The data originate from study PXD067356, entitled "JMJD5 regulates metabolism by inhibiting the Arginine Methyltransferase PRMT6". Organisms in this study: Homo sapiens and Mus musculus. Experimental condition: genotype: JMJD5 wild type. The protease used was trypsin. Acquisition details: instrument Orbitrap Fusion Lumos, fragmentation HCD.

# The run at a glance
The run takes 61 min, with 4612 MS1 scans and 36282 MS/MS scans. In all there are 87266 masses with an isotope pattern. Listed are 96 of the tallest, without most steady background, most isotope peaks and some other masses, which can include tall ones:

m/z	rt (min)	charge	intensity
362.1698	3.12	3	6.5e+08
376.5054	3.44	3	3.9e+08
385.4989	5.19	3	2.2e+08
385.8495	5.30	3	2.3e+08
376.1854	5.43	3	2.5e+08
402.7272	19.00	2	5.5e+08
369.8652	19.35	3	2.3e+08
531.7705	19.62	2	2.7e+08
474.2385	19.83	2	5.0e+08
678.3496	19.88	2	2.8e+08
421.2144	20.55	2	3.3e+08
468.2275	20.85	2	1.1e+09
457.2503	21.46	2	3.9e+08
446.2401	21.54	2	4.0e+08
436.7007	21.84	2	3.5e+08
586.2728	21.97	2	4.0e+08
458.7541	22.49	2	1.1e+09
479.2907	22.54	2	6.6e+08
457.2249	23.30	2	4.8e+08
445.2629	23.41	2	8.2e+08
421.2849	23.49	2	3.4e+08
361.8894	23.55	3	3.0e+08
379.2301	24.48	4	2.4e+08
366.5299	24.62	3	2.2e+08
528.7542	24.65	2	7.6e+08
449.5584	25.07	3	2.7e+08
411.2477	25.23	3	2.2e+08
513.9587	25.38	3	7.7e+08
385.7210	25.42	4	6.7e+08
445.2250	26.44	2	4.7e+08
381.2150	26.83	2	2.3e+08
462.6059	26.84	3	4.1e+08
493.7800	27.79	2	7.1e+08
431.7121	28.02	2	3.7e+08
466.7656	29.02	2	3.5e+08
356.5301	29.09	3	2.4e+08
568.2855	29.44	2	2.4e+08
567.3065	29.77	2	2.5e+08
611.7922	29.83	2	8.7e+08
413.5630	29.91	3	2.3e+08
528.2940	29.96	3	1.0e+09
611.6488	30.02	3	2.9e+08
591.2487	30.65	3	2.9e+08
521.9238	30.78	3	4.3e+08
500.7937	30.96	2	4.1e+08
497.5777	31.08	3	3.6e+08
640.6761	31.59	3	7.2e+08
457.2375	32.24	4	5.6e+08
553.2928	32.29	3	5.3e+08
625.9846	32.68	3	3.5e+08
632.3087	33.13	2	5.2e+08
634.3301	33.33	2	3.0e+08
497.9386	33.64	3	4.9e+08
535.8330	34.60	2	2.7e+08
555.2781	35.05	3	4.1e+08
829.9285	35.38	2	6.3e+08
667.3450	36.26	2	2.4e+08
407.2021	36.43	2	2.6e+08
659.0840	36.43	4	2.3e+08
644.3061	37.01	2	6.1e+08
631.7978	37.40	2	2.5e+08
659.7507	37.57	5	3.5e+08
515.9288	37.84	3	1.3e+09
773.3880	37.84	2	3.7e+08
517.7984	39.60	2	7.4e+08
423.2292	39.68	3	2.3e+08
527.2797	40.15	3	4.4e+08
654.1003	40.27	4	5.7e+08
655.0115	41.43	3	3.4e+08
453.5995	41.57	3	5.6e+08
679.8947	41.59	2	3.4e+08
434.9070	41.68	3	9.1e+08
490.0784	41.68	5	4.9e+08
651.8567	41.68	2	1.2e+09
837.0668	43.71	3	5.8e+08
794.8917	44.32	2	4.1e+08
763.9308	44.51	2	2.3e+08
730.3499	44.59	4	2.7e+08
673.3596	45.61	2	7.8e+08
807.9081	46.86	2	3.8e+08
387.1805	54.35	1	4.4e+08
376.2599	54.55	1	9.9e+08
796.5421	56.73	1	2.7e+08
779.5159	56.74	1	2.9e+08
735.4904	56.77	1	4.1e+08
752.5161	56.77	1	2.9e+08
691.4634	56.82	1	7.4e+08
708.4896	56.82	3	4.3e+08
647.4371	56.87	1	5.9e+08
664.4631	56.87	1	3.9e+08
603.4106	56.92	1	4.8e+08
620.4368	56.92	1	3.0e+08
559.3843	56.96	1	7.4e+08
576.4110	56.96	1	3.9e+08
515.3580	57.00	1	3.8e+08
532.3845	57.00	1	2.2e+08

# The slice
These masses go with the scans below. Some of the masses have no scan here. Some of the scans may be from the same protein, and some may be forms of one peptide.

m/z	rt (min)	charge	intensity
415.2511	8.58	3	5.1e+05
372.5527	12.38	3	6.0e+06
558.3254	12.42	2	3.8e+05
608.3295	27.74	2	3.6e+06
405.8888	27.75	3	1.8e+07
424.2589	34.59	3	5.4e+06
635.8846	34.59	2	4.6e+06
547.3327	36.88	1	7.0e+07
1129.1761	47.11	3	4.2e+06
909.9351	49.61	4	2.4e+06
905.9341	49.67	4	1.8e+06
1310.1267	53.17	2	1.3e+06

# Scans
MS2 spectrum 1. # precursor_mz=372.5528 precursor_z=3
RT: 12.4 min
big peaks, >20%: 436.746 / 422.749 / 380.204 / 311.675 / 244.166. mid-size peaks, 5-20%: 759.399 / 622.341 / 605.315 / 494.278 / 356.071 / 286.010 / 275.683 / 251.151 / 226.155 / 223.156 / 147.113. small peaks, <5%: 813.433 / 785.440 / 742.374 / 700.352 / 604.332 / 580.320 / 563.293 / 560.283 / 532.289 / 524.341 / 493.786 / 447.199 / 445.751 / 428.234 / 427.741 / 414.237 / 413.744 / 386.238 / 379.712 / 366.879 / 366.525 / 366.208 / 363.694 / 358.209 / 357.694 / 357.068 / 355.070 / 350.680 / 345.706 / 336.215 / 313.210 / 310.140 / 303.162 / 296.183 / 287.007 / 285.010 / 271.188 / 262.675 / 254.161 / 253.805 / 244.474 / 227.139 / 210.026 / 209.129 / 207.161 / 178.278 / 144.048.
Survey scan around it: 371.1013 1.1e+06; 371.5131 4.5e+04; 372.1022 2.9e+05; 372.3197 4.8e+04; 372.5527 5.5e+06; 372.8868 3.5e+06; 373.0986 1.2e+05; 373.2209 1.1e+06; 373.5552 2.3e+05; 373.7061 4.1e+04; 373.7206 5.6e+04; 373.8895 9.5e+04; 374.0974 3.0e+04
Putative peptide: RRPPDHIPK (prob. 99%)
Source protein: Afadin (AFDN, P55196)
Ions assigned: 311.68 (b5^2) | 380.20 (b6^2) | 244.17 (y2) | 436.75 (b7^2) | 622.34 (b5) | 226.16 (y2-H2O) | 223.16 (internal-HI-CO) | 147.11 (y1) | 605.32 (b5-NH3) | 759.40 (b6) | 251.15 (internal-HI) | 742.37 (b6-NH3) | 227.14 (y2-NH3) | 296.18 (b2-NH3) | 604.33 (b5-H2O) | 313.21 (b2) | 303.16 (b5-NH3^2) | 254.16 (b4^2) | 447.20 (internal-PPDH) | 428.23 (b7-NH3^2) | 427.74 (b7-H2O^2) | 560.28 (internal-PPDHI) | 310.14 (internal-PPD) | 366.88 (precursor-NH3^3)

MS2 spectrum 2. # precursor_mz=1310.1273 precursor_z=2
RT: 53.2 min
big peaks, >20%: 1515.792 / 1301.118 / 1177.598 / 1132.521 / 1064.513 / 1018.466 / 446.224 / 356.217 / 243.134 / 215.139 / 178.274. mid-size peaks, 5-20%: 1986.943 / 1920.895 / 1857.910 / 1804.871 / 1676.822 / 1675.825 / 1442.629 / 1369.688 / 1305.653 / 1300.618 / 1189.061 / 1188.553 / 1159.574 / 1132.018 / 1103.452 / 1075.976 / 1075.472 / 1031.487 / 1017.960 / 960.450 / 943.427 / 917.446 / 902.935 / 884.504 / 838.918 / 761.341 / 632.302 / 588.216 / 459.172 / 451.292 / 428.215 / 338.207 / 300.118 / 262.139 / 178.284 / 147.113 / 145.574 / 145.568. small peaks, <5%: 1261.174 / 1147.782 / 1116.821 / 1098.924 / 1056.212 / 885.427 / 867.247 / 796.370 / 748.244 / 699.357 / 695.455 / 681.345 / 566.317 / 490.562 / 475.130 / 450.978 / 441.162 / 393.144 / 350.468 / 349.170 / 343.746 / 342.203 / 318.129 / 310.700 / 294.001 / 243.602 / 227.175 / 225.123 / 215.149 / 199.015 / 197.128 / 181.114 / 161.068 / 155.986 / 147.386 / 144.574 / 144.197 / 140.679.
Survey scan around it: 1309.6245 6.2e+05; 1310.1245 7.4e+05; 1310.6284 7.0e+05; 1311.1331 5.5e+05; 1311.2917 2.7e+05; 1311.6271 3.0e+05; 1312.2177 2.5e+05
Putative peptide: EIILDDDEC[+57.0215]PLQIFREWPSDK selected as M+1 (prob. 99%)
Source protein: Afadin (AFDN, P55196)
Ions assigned: 446.22 (y4) | 1301.12 (precursor-NH3^2) | 1515.79 (y12) | 243.13 (b2) | 356.22 (b3) | 1064.51 (y8) | 1018.47 (y16^2 M+1) | 1177.60 (y9) | 1132.52 (y18^2 M+1) | 215.14 (a2) | 1189.06 (y19^2 M+1) | 1300.62 (precursor-H2O^2) | 960.45 (y15^2) | 1986.94 (b16) | 632.30 (y5) | 1676.82 (y13 M+1) | 917.45 (y7) | 1017.96 (y16^2) | 1305.65 (y10) | 262.14 (y2) | 338.21 (b3-H2O) | 1675.83 (y13) | 428.22 (y4-H2O) | 1804.87 (y14) | 1132.02 (y18^2) | 1075.98 (y17^2 M+1) | 902.94 (y14^2) | 1188.55 (y19^2) | 459.17 (internal-LDDD) | 300.12 (internal-PSD) | 943.43 (b8) | 451.29 (b4-H2O) | 761.34 (y6) | 1103.45 (b9) | 1075.47 (y17^2) | 147.11 (y1) | 1857.91 (b15) | 342.20 (internal-ILD) | 699.36 (b6) | 225.12 (b2-H2O) | 796.37 (b7-H2O) | 475.13 (internal-DDDE) | 681.35 (b6-H2O) | 566.32 (b5-H2O) | 349.17 (y3) | 227.18 (internal-II)

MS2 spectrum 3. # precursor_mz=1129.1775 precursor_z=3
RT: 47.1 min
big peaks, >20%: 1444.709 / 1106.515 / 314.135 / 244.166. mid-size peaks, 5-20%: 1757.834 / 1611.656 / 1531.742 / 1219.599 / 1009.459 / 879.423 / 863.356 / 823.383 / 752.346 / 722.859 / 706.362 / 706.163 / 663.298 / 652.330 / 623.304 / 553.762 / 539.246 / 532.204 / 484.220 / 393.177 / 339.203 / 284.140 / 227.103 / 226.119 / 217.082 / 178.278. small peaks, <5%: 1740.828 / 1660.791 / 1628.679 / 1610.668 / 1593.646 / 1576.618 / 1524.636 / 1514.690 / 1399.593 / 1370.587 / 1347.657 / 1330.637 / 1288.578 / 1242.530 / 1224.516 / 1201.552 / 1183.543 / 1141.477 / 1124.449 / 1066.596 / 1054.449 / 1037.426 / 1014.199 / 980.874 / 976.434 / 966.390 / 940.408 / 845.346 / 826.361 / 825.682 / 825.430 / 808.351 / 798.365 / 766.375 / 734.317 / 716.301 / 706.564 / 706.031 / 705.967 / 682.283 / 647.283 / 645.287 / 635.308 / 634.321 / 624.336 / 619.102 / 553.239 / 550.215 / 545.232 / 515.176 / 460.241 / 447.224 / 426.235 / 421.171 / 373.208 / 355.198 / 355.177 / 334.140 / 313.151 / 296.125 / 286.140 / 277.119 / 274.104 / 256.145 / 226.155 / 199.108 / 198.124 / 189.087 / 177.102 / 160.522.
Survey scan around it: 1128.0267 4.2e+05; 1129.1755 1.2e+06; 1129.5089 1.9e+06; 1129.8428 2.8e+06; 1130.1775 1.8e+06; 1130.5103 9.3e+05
Putative peptide: SEGFELYNNSTQNGSPESPQLPWAEYSEPK (prob. 99%)
Source protein: Afadin (AFDN, P55196)
Ions assigned: 1106.52 (y9) | 1444.71 (y12) | 314.14 (internal-SPE) | 244.17 (y2) | 226.12 (internal-PQ) | 1757.83 (y15) | 1219.60 (y10) | 1531.74 (y13) | 823.38 (y7) | 652.33 (internal-PESPQL) | 339.20 (internal-PQL) | 227.10 (internal-PE) | 752.35 (y6) | 722.86 (y12^2) | 623.30 (y5) | 553.76 (y9^2) | 539.25 (internal-PESPQ) | 1009.46 (y8) | 879.42 (y15^2) | 1611.66 (b15-NH3) | 532.20 (b5-H2O) | 284.14 (internal-PW) | 484.22 (internal-PWAE) | 663.30 (b6) | 217.08 (b2) | 393.18 (a4) | 296.13 (internal-SPE-H2O) | 766.38 (y13^2) | 645.29 (b6-H2O) | 550.22 (b5) | 199.11 (internal-PE-CO) | 460.24 (y4) | 334.14 (internal-EGF) | 1610.67 (b15-H2O) | 226.16 (y2-H2O) | 1628.68 (b15) | 426.24 (internal-SPQL) | 355.20 (y3-H2O) | 274.10 (b3) | 1037.43 (b9-NH3) | 313.15 (internal-SPQ) | 256.15 (internal-PW-CO) | 826.36 (b7) | 1347.66 (y11) | 1054.45 (b9) | 277.12 (internal-FE) | 355.18 (internal-PWA) | 421.17 (b4) | 635.31 (a6) | 1141.48 (b10) | 647.28 (internal-PWAEY) | 1370.59 (b12) | 1330.64 (y11-NH3) | 808.35 (b7-H2O) | 798.37 (a7) | 198.12 (internal-PQ-CO) | 1660.79 (y14) | 1242.53 (b11) | 1224.52 (b11-H2O) | 1124.45 (b10-NH3) | 1524.64 (b14-NH3) | 940.41 (b8) | 734.32 (internal-PWAEYS) | 373.21 (y3) | 189.09 (a2) | 447.22 (internal-GFEL)

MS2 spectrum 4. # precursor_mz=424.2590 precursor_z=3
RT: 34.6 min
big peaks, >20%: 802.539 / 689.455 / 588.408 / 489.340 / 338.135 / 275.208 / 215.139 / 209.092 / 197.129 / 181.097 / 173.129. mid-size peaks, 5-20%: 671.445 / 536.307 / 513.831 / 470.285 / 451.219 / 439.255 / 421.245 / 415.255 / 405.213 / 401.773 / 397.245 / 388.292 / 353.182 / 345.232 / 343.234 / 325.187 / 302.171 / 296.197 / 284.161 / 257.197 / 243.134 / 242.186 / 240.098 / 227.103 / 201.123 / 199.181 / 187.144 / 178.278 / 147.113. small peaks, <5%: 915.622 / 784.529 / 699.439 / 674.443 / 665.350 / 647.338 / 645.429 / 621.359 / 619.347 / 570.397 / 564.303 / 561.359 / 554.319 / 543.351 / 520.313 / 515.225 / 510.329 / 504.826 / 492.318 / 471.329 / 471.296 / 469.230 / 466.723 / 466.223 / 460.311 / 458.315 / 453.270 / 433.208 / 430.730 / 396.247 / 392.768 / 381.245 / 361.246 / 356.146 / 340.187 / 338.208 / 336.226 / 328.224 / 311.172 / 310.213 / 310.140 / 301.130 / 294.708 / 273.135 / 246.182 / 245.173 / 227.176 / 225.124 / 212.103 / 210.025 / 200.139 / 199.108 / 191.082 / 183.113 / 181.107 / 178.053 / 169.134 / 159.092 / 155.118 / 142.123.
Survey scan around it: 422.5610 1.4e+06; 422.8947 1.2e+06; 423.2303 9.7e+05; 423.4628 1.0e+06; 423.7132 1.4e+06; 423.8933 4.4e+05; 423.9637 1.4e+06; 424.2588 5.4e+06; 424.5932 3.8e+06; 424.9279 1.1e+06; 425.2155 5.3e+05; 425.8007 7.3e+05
Putative peptide: EPEIITVTLKK (prob. 99%)
Source protein: Afadin (AFDN, P55196)
Ions assigned: 689.46 (y6) | 489.34 (y4) | 209.09 (b2-H2O) | 215.14 (internal-IT) | 588.41 (y5) | 197.13 (internal-IT-H2O) | 338.14 (b3-H2O) | 802.54 (y7) | 173.13 (internal-TV-CO) | 275.21 (y2) | 401.77 (y7^2) | 187.14 (internal-IT-CO) | 199.18 (internal-II-CO) | 513.83 (y9-H2O^2) | 388.29 (y3) | 147.11 (y1) | 345.23 (y6^2) | 243.13 (internal-EI) | 451.22 (b4-H2O) | 242.19 (internal-LK) | 201.12 (internal-TV) | 302.17 (internal-TVT) | 257.20 (y2-H2O) | 671.45 (y6-H2O) | 227.10 (b2) | 415.26 (internal-ITVT) | 343.23 (internal-TLK) | 284.16 (internal-TVT-H2O) | 245.17 (y4^2) | 227.18 (internal-II) | 665.35 (b6-H2O) | 340.19 (internal-PEI) | 310.21 (internal-IIT-H2O) | 225.12 (internal-EI-H2O) | 471.33 (y4-H2O) | 336.23 (y6-H2O^2) | 570.40 (y5-H2O) | 458.32 (y8^2) | 294.71 (y5^2) | 199.11 (a2) | 392.77 (y7-H2O^2) | 469.23 (b4) | 784.53 (y7-H2O) | 381.25 (y10^3) | 328.22 (internal-IIT) | 915.62 (y8) | 564.30 (b5-H2O) | 554.32 (b10-NH3^2) | 453.27 (internal-PEII) | 183.11 (internal-TV-H2O) | 356.15 (b3)

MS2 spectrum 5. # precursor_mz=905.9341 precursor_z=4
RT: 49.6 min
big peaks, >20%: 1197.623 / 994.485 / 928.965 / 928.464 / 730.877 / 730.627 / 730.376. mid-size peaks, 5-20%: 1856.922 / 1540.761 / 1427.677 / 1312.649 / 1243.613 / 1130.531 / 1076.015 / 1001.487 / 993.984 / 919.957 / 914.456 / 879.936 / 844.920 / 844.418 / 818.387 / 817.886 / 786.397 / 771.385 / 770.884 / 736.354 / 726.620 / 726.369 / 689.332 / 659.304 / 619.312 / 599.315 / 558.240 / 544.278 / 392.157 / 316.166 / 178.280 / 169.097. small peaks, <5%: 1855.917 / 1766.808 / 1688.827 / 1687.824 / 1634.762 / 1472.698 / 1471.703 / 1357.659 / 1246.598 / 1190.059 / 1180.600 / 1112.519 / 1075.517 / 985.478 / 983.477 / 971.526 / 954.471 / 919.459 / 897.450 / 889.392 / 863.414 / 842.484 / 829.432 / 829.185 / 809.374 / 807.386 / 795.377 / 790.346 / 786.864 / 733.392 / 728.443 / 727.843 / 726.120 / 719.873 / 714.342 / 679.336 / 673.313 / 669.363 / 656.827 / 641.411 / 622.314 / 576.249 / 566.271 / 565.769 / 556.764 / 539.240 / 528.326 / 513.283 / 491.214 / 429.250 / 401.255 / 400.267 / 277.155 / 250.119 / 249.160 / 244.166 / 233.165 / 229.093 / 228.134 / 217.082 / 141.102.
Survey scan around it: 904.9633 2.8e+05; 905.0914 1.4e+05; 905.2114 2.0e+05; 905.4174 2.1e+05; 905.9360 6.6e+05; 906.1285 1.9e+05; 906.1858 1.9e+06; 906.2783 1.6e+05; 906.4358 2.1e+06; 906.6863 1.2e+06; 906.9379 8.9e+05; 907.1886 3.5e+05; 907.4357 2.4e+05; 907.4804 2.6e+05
Putative peptide: YLVHC[+57.0215]LQSELNNYMPAFLDDPEENSLQRPK (prob. 99%)
Source protein: Afadin (AFDN, P55196)
Ions assigned: 928.97 (y16^2 M+1) | 928.46 (y16^2) | 1197.62 (y10) | 994.49 (y17^2 M+1) | 659.30 (internal-PAFLDD) | 914.46 (b7) | 1130.53 (b9) | 993.98 (y17^2) | 316.17 (internal-PAF) | 844.92 (y14^2 M+1) | 818.39 (b13^2 M+1) | 1312.65 (y11) | 599.32 (y10^2) | 1427.68 (y12) | 817.89 (b13^2) | 844.42 (y14^2) | 544.28 (internal-PAFLD) | 736.35 (b12^2) | 619.31 (y16^3) | 786.40 (b6) | 169.10 (internal-PA) | 1243.61 (b10) | 1540.76 (y13) | 1076.02 (y18^2 M+1) | 919.96 (y16-NH3^2) | 392.16 (internal-NNY) | 1001.49 (b8) | 771.39 (y13^2 M+1) | 879.94 (y15^2) | 770.88 (y13^2) | 1856.92 (y16 M+1) | 842.48 (y7) | 727.84 (b12-NH3^2) | 1112.52 (b9-H2O) | 1357.66 (b11) | 229.09 (internal-NN) | 971.53 (y8) | 809.37 (b13-NH3^2) | 513.28 (b4) | 244.17 (y2) | 1075.52 (y18^2) | 673.31 (b5) | 249.16 (a2) | 714.34 (y12^2) | 1472.70 (b12 M+1) | 141.10 (internal-PA-CO) | 429.25 (internal-PAFL) | 400.27 (y3) | 277.16 (b2) | 656.83 (y11^2) | 919.46 (y16-H2O^2) | 1180.60 (y10-NH3) | 1471.70 (b12) | 556.76 (b9-H2O^2) | 528.33 (y4) | 1855.92 (y16) | 1688.83 (y14 M+1) | 728.44 (y6) | 217.08 (internal-SE) | 679.34 (b11^2) | 228.13 (internal-LN) | 1634.76 (b13) | 539.24 (internal-HC[+57.0215]LQ) | 1687.82 (y14) | 983.48 (y25^3) | 491.21 (internal-FLDD) | 985.48 (y17-NH3^2) | 566.27 (b9^2 M+1) | 565.77 (b9^2) | 622.31 (b10^2) | 641.41 (y5)

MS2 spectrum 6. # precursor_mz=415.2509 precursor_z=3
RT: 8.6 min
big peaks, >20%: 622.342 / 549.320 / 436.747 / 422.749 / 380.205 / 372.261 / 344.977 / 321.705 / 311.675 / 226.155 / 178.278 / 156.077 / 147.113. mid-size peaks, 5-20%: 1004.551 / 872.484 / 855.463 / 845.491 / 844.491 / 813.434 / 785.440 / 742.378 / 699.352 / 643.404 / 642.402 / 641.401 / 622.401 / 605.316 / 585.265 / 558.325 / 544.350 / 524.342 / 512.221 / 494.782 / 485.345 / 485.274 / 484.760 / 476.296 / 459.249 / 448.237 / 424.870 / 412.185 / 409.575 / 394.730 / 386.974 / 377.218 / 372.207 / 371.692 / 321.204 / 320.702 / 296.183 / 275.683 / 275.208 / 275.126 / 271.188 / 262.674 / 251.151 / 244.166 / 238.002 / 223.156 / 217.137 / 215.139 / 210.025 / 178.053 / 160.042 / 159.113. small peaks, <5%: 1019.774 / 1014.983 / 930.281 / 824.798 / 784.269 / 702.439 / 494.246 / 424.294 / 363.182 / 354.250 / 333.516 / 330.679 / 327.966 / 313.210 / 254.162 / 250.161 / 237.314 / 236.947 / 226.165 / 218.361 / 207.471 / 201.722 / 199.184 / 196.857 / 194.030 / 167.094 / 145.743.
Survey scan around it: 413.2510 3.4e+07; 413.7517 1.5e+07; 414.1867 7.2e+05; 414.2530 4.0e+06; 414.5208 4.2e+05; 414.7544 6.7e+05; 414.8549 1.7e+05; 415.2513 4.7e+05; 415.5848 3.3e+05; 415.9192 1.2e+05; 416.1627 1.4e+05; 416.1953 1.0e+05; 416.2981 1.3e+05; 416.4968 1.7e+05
Relative to scan 1, the neutral mass is about 128.09 Da heavier. Recurring here: scan 1's b2, b4^2, b5, b5^2, b6^2, b7^2 and y1. Shifted by that mass: scan 1's y2 to 372.26 (y3 here).
Putative peptide: RRPPDHIPKK (prob. 99%)
Source protein: Afadin (AFDN, P55196)
Ions assigned: 311.68 (b5^2) | 549.32 (b9^2) | 380.21 (b6^2) | 147.11 (y1) | 436.75 (b7^2) | 372.26 (y3) | 622.34 (b5) | 605.32 (b5-NH3) | 476.30 (internal-HIPK) | 275.21 (y2) | 622.40 (y5) | 855.46 (b7-NH3) | 371.69 (b6-NH3^2) | 872.48 (b7) | 409.58 (precursor-NH3^3) | 485.35 (y4) | 844.49 (a7) | 296.18 (b2-NH3) | 485.27 (b8^2) | 742.38 (b6-NH3) | 313.21 (b2) | 354.25 (y3-H2O) | 254.16 (b4^2)

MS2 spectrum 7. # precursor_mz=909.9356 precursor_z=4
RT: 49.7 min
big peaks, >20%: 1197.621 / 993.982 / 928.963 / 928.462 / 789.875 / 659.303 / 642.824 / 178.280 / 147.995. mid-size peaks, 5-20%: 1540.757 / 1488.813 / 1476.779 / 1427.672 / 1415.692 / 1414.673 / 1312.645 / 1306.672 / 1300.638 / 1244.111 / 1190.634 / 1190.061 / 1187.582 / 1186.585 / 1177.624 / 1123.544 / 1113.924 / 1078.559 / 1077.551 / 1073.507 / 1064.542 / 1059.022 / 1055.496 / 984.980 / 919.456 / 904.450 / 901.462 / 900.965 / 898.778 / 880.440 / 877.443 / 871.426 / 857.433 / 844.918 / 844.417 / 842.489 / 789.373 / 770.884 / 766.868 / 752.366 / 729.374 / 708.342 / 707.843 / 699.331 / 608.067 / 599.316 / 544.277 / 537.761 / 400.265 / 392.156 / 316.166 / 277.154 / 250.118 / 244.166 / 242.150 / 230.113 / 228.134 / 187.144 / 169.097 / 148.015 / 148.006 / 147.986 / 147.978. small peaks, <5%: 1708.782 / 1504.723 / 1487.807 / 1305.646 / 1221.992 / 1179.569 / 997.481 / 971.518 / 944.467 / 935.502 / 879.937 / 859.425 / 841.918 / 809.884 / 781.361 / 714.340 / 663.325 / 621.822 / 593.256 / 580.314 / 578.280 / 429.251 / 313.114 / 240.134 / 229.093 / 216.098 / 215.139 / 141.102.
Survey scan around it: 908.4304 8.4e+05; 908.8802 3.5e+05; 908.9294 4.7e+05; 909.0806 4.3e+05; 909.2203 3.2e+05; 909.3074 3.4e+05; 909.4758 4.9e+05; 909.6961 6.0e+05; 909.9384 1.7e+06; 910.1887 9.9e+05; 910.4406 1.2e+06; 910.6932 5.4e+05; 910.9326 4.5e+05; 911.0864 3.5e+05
Against scan 5, the neutral mass is about 16.01 Da heavier. Recurring here: that scan's y11, y12, y12^2, y13, y13^2, y14^2, y15^2 and y16^2.
Putative peptide: YLVHC[+57.0215]LQSELNNYM[+15.9949]PAFLDDPEENSLQRPK (prob. 80%); or YLVH[+15.9949]C[+57.0215]LQSELNNYMPAFLDDPEENSLQRPK (prob. 10%)
Positional isomers that this scan does not fully resolve.
Source protein: Afadin (AFDN, P55196)
Ions assigned (top candidate): 928.96 (y16^2 M+1) | 928.46 (y16^2) | 1197.62 (y10) | 659.30 (internal-PAFLDD) | 844.92 (y14^2 M+1) | 1312.65 (y11) | 844.42 (y14^2) | 599.32 (y10^2) | 1427.67 (y12) | 316.17 (internal-PAF) | 392.16 (internal-NNY) | 544.28 (internal-PAFLD) | 919.46 (y16-H2O^2) | 400.27 (y3) | 770.88 (y13^2) | 842.49 (y7) | 244.17 (y2) | 1540.76 (y13) | 277.15 (b2) | 871.43 (y15-NH3^2) | 714.34 (y12^2) | 879.94 (y15^2) | 429.25 (internal-PAFL) | 971.52 (y8)

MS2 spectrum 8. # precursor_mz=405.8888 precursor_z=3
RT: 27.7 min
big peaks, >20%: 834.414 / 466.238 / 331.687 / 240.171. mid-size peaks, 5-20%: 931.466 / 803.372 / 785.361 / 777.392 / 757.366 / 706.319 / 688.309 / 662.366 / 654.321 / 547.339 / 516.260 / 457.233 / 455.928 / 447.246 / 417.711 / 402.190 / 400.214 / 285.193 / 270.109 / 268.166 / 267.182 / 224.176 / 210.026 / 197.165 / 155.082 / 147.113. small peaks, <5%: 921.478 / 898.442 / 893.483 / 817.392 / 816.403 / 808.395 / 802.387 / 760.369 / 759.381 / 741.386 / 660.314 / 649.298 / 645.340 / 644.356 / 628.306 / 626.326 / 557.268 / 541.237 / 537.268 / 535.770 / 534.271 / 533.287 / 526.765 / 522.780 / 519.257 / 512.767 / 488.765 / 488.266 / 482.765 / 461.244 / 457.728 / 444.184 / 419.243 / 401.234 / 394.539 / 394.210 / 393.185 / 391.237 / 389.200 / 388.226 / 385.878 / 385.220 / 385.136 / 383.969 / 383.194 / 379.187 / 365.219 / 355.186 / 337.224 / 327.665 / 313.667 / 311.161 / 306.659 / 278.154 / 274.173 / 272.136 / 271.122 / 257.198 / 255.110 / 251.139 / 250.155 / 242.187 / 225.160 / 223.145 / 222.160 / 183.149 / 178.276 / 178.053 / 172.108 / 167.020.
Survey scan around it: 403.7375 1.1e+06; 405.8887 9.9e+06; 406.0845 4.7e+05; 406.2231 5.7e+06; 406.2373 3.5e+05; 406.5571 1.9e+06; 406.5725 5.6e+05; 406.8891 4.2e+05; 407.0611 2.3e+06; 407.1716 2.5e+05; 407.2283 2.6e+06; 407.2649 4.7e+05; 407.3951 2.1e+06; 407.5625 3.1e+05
Putative peptide: [+43.0058]-KLPGDDRLMK (prob. 90%)
Source protein: Afadin (AFDN, P55196)
Ions assigned: 466.24 (y8^2) | 834.41 (y7) | 331.69 (y5^2) | 155.08 (internal-PG) | 417.71 (y7^2) | 662.37 (y5) | 147.11 (y1) | 400.21 (precursor-NH3^3) | 268.17 (b2-NH3) | 777.39 (y6) | 516.26 (internal-DRLM) | 270.11 (internal-PGD) | 457.23 (y8-H2O^2) | 931.47 (y8) | 285.19 (b2) | 267.18 (b2-H2O) | 547.34 (y4) | 654.32 (internal-PGDDRL) | 537.27 (b5-NH3) | 522.78 (y9^2) | 816.40 (y7-H2O) | 541.24 (internal-PGDDR) | 817.39 (y7-NH3) | 457.73 (y8-NH3^2) | 385.14 (internal-PGDD) | 274.17 (y4^2) | 278.15 (y2) | 385.22 (internal-DRL) | 461.24 (b8-NH3^2) | 257.20 (a2) | 311.16 (y8^3) | 526.77 (b9-NH3^2) | 172.11 (b1) | 444.18 (internal-GDDR) | 921.48 (b8-NH3) | 389.20 (y6^2) | 645.34 (y5-NH3) | 272.14 (internal-DR) | 391.24 (y3) | 383.19 (internal-LPGD) | 365.22 (b3-NH3) | 401.23 (internal-RLM) | 808.40 (b7-NH3) | 760.37 (y6-NH3) | 644.36 (y5-H2O) | 759.38 (y6-H2O)

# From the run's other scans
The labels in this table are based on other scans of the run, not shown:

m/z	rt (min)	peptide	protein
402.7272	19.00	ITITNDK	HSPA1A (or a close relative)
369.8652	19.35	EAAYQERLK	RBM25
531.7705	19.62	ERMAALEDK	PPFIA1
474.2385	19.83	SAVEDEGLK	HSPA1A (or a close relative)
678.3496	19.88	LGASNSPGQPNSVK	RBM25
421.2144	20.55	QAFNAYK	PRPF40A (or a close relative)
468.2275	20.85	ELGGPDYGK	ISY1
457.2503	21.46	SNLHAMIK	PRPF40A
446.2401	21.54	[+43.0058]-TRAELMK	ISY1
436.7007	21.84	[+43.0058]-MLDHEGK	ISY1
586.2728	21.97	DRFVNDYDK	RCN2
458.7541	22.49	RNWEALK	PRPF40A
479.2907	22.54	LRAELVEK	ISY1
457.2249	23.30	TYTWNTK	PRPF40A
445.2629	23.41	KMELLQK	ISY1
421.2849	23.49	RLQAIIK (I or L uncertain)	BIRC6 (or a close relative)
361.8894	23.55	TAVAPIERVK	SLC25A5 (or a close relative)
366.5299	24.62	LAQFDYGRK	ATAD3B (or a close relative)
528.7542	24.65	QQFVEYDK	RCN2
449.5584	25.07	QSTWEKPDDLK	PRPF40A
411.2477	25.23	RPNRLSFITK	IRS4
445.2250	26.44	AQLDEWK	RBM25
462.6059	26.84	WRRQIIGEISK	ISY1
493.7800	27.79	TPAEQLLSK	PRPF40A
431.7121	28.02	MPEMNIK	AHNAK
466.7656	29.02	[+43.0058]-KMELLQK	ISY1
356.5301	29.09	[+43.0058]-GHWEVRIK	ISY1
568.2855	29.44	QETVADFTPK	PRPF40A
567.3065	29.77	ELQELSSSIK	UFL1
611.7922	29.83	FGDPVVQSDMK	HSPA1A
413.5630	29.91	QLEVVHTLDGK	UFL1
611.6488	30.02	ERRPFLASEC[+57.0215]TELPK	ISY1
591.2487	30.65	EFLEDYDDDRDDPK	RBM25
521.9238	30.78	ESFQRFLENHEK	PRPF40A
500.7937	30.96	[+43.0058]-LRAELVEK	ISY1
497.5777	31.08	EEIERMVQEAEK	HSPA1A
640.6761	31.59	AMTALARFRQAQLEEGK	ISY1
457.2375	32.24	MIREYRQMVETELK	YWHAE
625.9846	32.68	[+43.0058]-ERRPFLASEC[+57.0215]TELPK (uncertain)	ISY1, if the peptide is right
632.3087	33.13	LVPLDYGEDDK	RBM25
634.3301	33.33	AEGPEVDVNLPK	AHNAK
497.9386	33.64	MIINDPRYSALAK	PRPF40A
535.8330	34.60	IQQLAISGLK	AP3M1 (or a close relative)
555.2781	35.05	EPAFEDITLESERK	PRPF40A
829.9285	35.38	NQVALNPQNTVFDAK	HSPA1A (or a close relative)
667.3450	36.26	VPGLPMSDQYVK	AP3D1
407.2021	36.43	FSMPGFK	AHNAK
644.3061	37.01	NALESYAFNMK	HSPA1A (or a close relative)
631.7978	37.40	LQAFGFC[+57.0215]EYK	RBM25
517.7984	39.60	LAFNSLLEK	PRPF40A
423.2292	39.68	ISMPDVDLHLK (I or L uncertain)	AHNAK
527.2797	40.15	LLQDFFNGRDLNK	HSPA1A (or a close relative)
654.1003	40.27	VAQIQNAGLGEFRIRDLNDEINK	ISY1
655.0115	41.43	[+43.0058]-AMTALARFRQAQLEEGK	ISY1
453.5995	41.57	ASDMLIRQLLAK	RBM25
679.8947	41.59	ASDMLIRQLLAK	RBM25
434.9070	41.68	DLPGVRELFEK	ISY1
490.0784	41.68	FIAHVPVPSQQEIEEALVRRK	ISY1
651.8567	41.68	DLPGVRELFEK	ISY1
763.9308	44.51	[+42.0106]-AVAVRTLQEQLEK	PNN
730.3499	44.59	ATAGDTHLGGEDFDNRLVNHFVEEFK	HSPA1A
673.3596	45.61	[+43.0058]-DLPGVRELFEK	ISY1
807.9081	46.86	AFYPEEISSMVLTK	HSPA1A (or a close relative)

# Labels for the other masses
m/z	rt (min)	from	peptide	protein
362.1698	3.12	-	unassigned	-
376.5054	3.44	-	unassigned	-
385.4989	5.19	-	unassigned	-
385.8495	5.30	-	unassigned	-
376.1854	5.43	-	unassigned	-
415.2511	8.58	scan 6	RRPPDHIPKK	AFDN
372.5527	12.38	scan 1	RRPPDHIPK	AFDN
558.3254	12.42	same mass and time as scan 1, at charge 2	RRPPDHIPK	AFDN
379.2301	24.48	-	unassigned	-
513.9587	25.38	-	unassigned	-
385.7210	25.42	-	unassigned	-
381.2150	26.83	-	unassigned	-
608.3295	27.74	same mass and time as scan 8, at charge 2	[+43.0058]-KLPGDDRLMK	AFDN
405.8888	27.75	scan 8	[+43.0058]-KLPGDDRLMK	AFDN
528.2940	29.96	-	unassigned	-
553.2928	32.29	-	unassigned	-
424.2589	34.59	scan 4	EPEIITVTLKK	AFDN
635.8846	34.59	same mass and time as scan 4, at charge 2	EPEIITVTLKK	AFDN
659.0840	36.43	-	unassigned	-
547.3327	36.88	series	probably an ethoxylated polymer, one of a series 44.026 Da apart in neutral mass	-
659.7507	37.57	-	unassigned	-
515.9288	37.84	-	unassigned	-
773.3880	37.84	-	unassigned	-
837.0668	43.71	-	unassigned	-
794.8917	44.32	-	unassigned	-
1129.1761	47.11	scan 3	SEGFELYNNSTQNGSPESPQLPWAEYSEPK	AFDN
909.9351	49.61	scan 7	YLVHC[+57.0215]LQSELNNYM[+15.9949]PAFLDDPEENSLQRPK (site uncertain)	AFDN
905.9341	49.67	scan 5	YLVHC[+57.0215]LQSELNNYMPAFLDDPEENSLQRPK	AFDN
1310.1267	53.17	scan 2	EIILDDDEC[+57.0215]PLQIFREWPSDK selected as M+1	AFDN
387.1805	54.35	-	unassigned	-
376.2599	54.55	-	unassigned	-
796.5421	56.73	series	probably an ethoxylated polymer, one of a series 44.026 Da apart in neutral mass	-
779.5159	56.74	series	probably an ethoxylated polymer, one of a series 44.026 Da apart in neutral mass	-
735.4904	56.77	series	probably an ethoxylated polymer, one of a series 44.026 Da apart in neutral mass	-
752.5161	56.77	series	probably an ethoxylated polymer, one of a series 44.026 Da apart in neutral mass	-
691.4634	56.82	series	probably an ethoxylated polymer, one of a series 44.026 Da apart in neutral mass	-
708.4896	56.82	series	probably an ethoxylated polymer, one of a series 44.026 Da apart in neutral mass	-
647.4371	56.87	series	probably an ethoxylated polymer, one of a series 44.026 Da apart in neutral mass	-
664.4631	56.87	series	probably an ethoxylated polymer, one of a series 44.026 Da apart in neutral mass	-
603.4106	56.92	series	probably an ethoxylated polymer, one of a series 44.026 Da apart in neutral mass	-
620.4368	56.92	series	probably an ethoxylated polymer, one of a series 44.026 Da apart in neutral mass	-
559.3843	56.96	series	probably an ethoxylated polymer, one of a series 44.026 Da apart in neutral mass	-
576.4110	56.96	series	probably an ethoxylated polymer, one of a series 44.026 Da apart in neutral mass	-
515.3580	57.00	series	probably an ethoxylated polymer, one of a series 44.026 Da apart in neutral mass	-
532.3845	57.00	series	probably an ethoxylated polymer, one of a series 44.026 Da apart in neutral mass	-

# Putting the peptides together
- Scans 1, 2, 3, 4, 5, 6, 7 and 8: 7 peptides of Afadin (AFDN, P55196). These scans cover residues 316-336, 345-354, 729-758, 1004-1014 and 1126-1165 of its 1824 residues.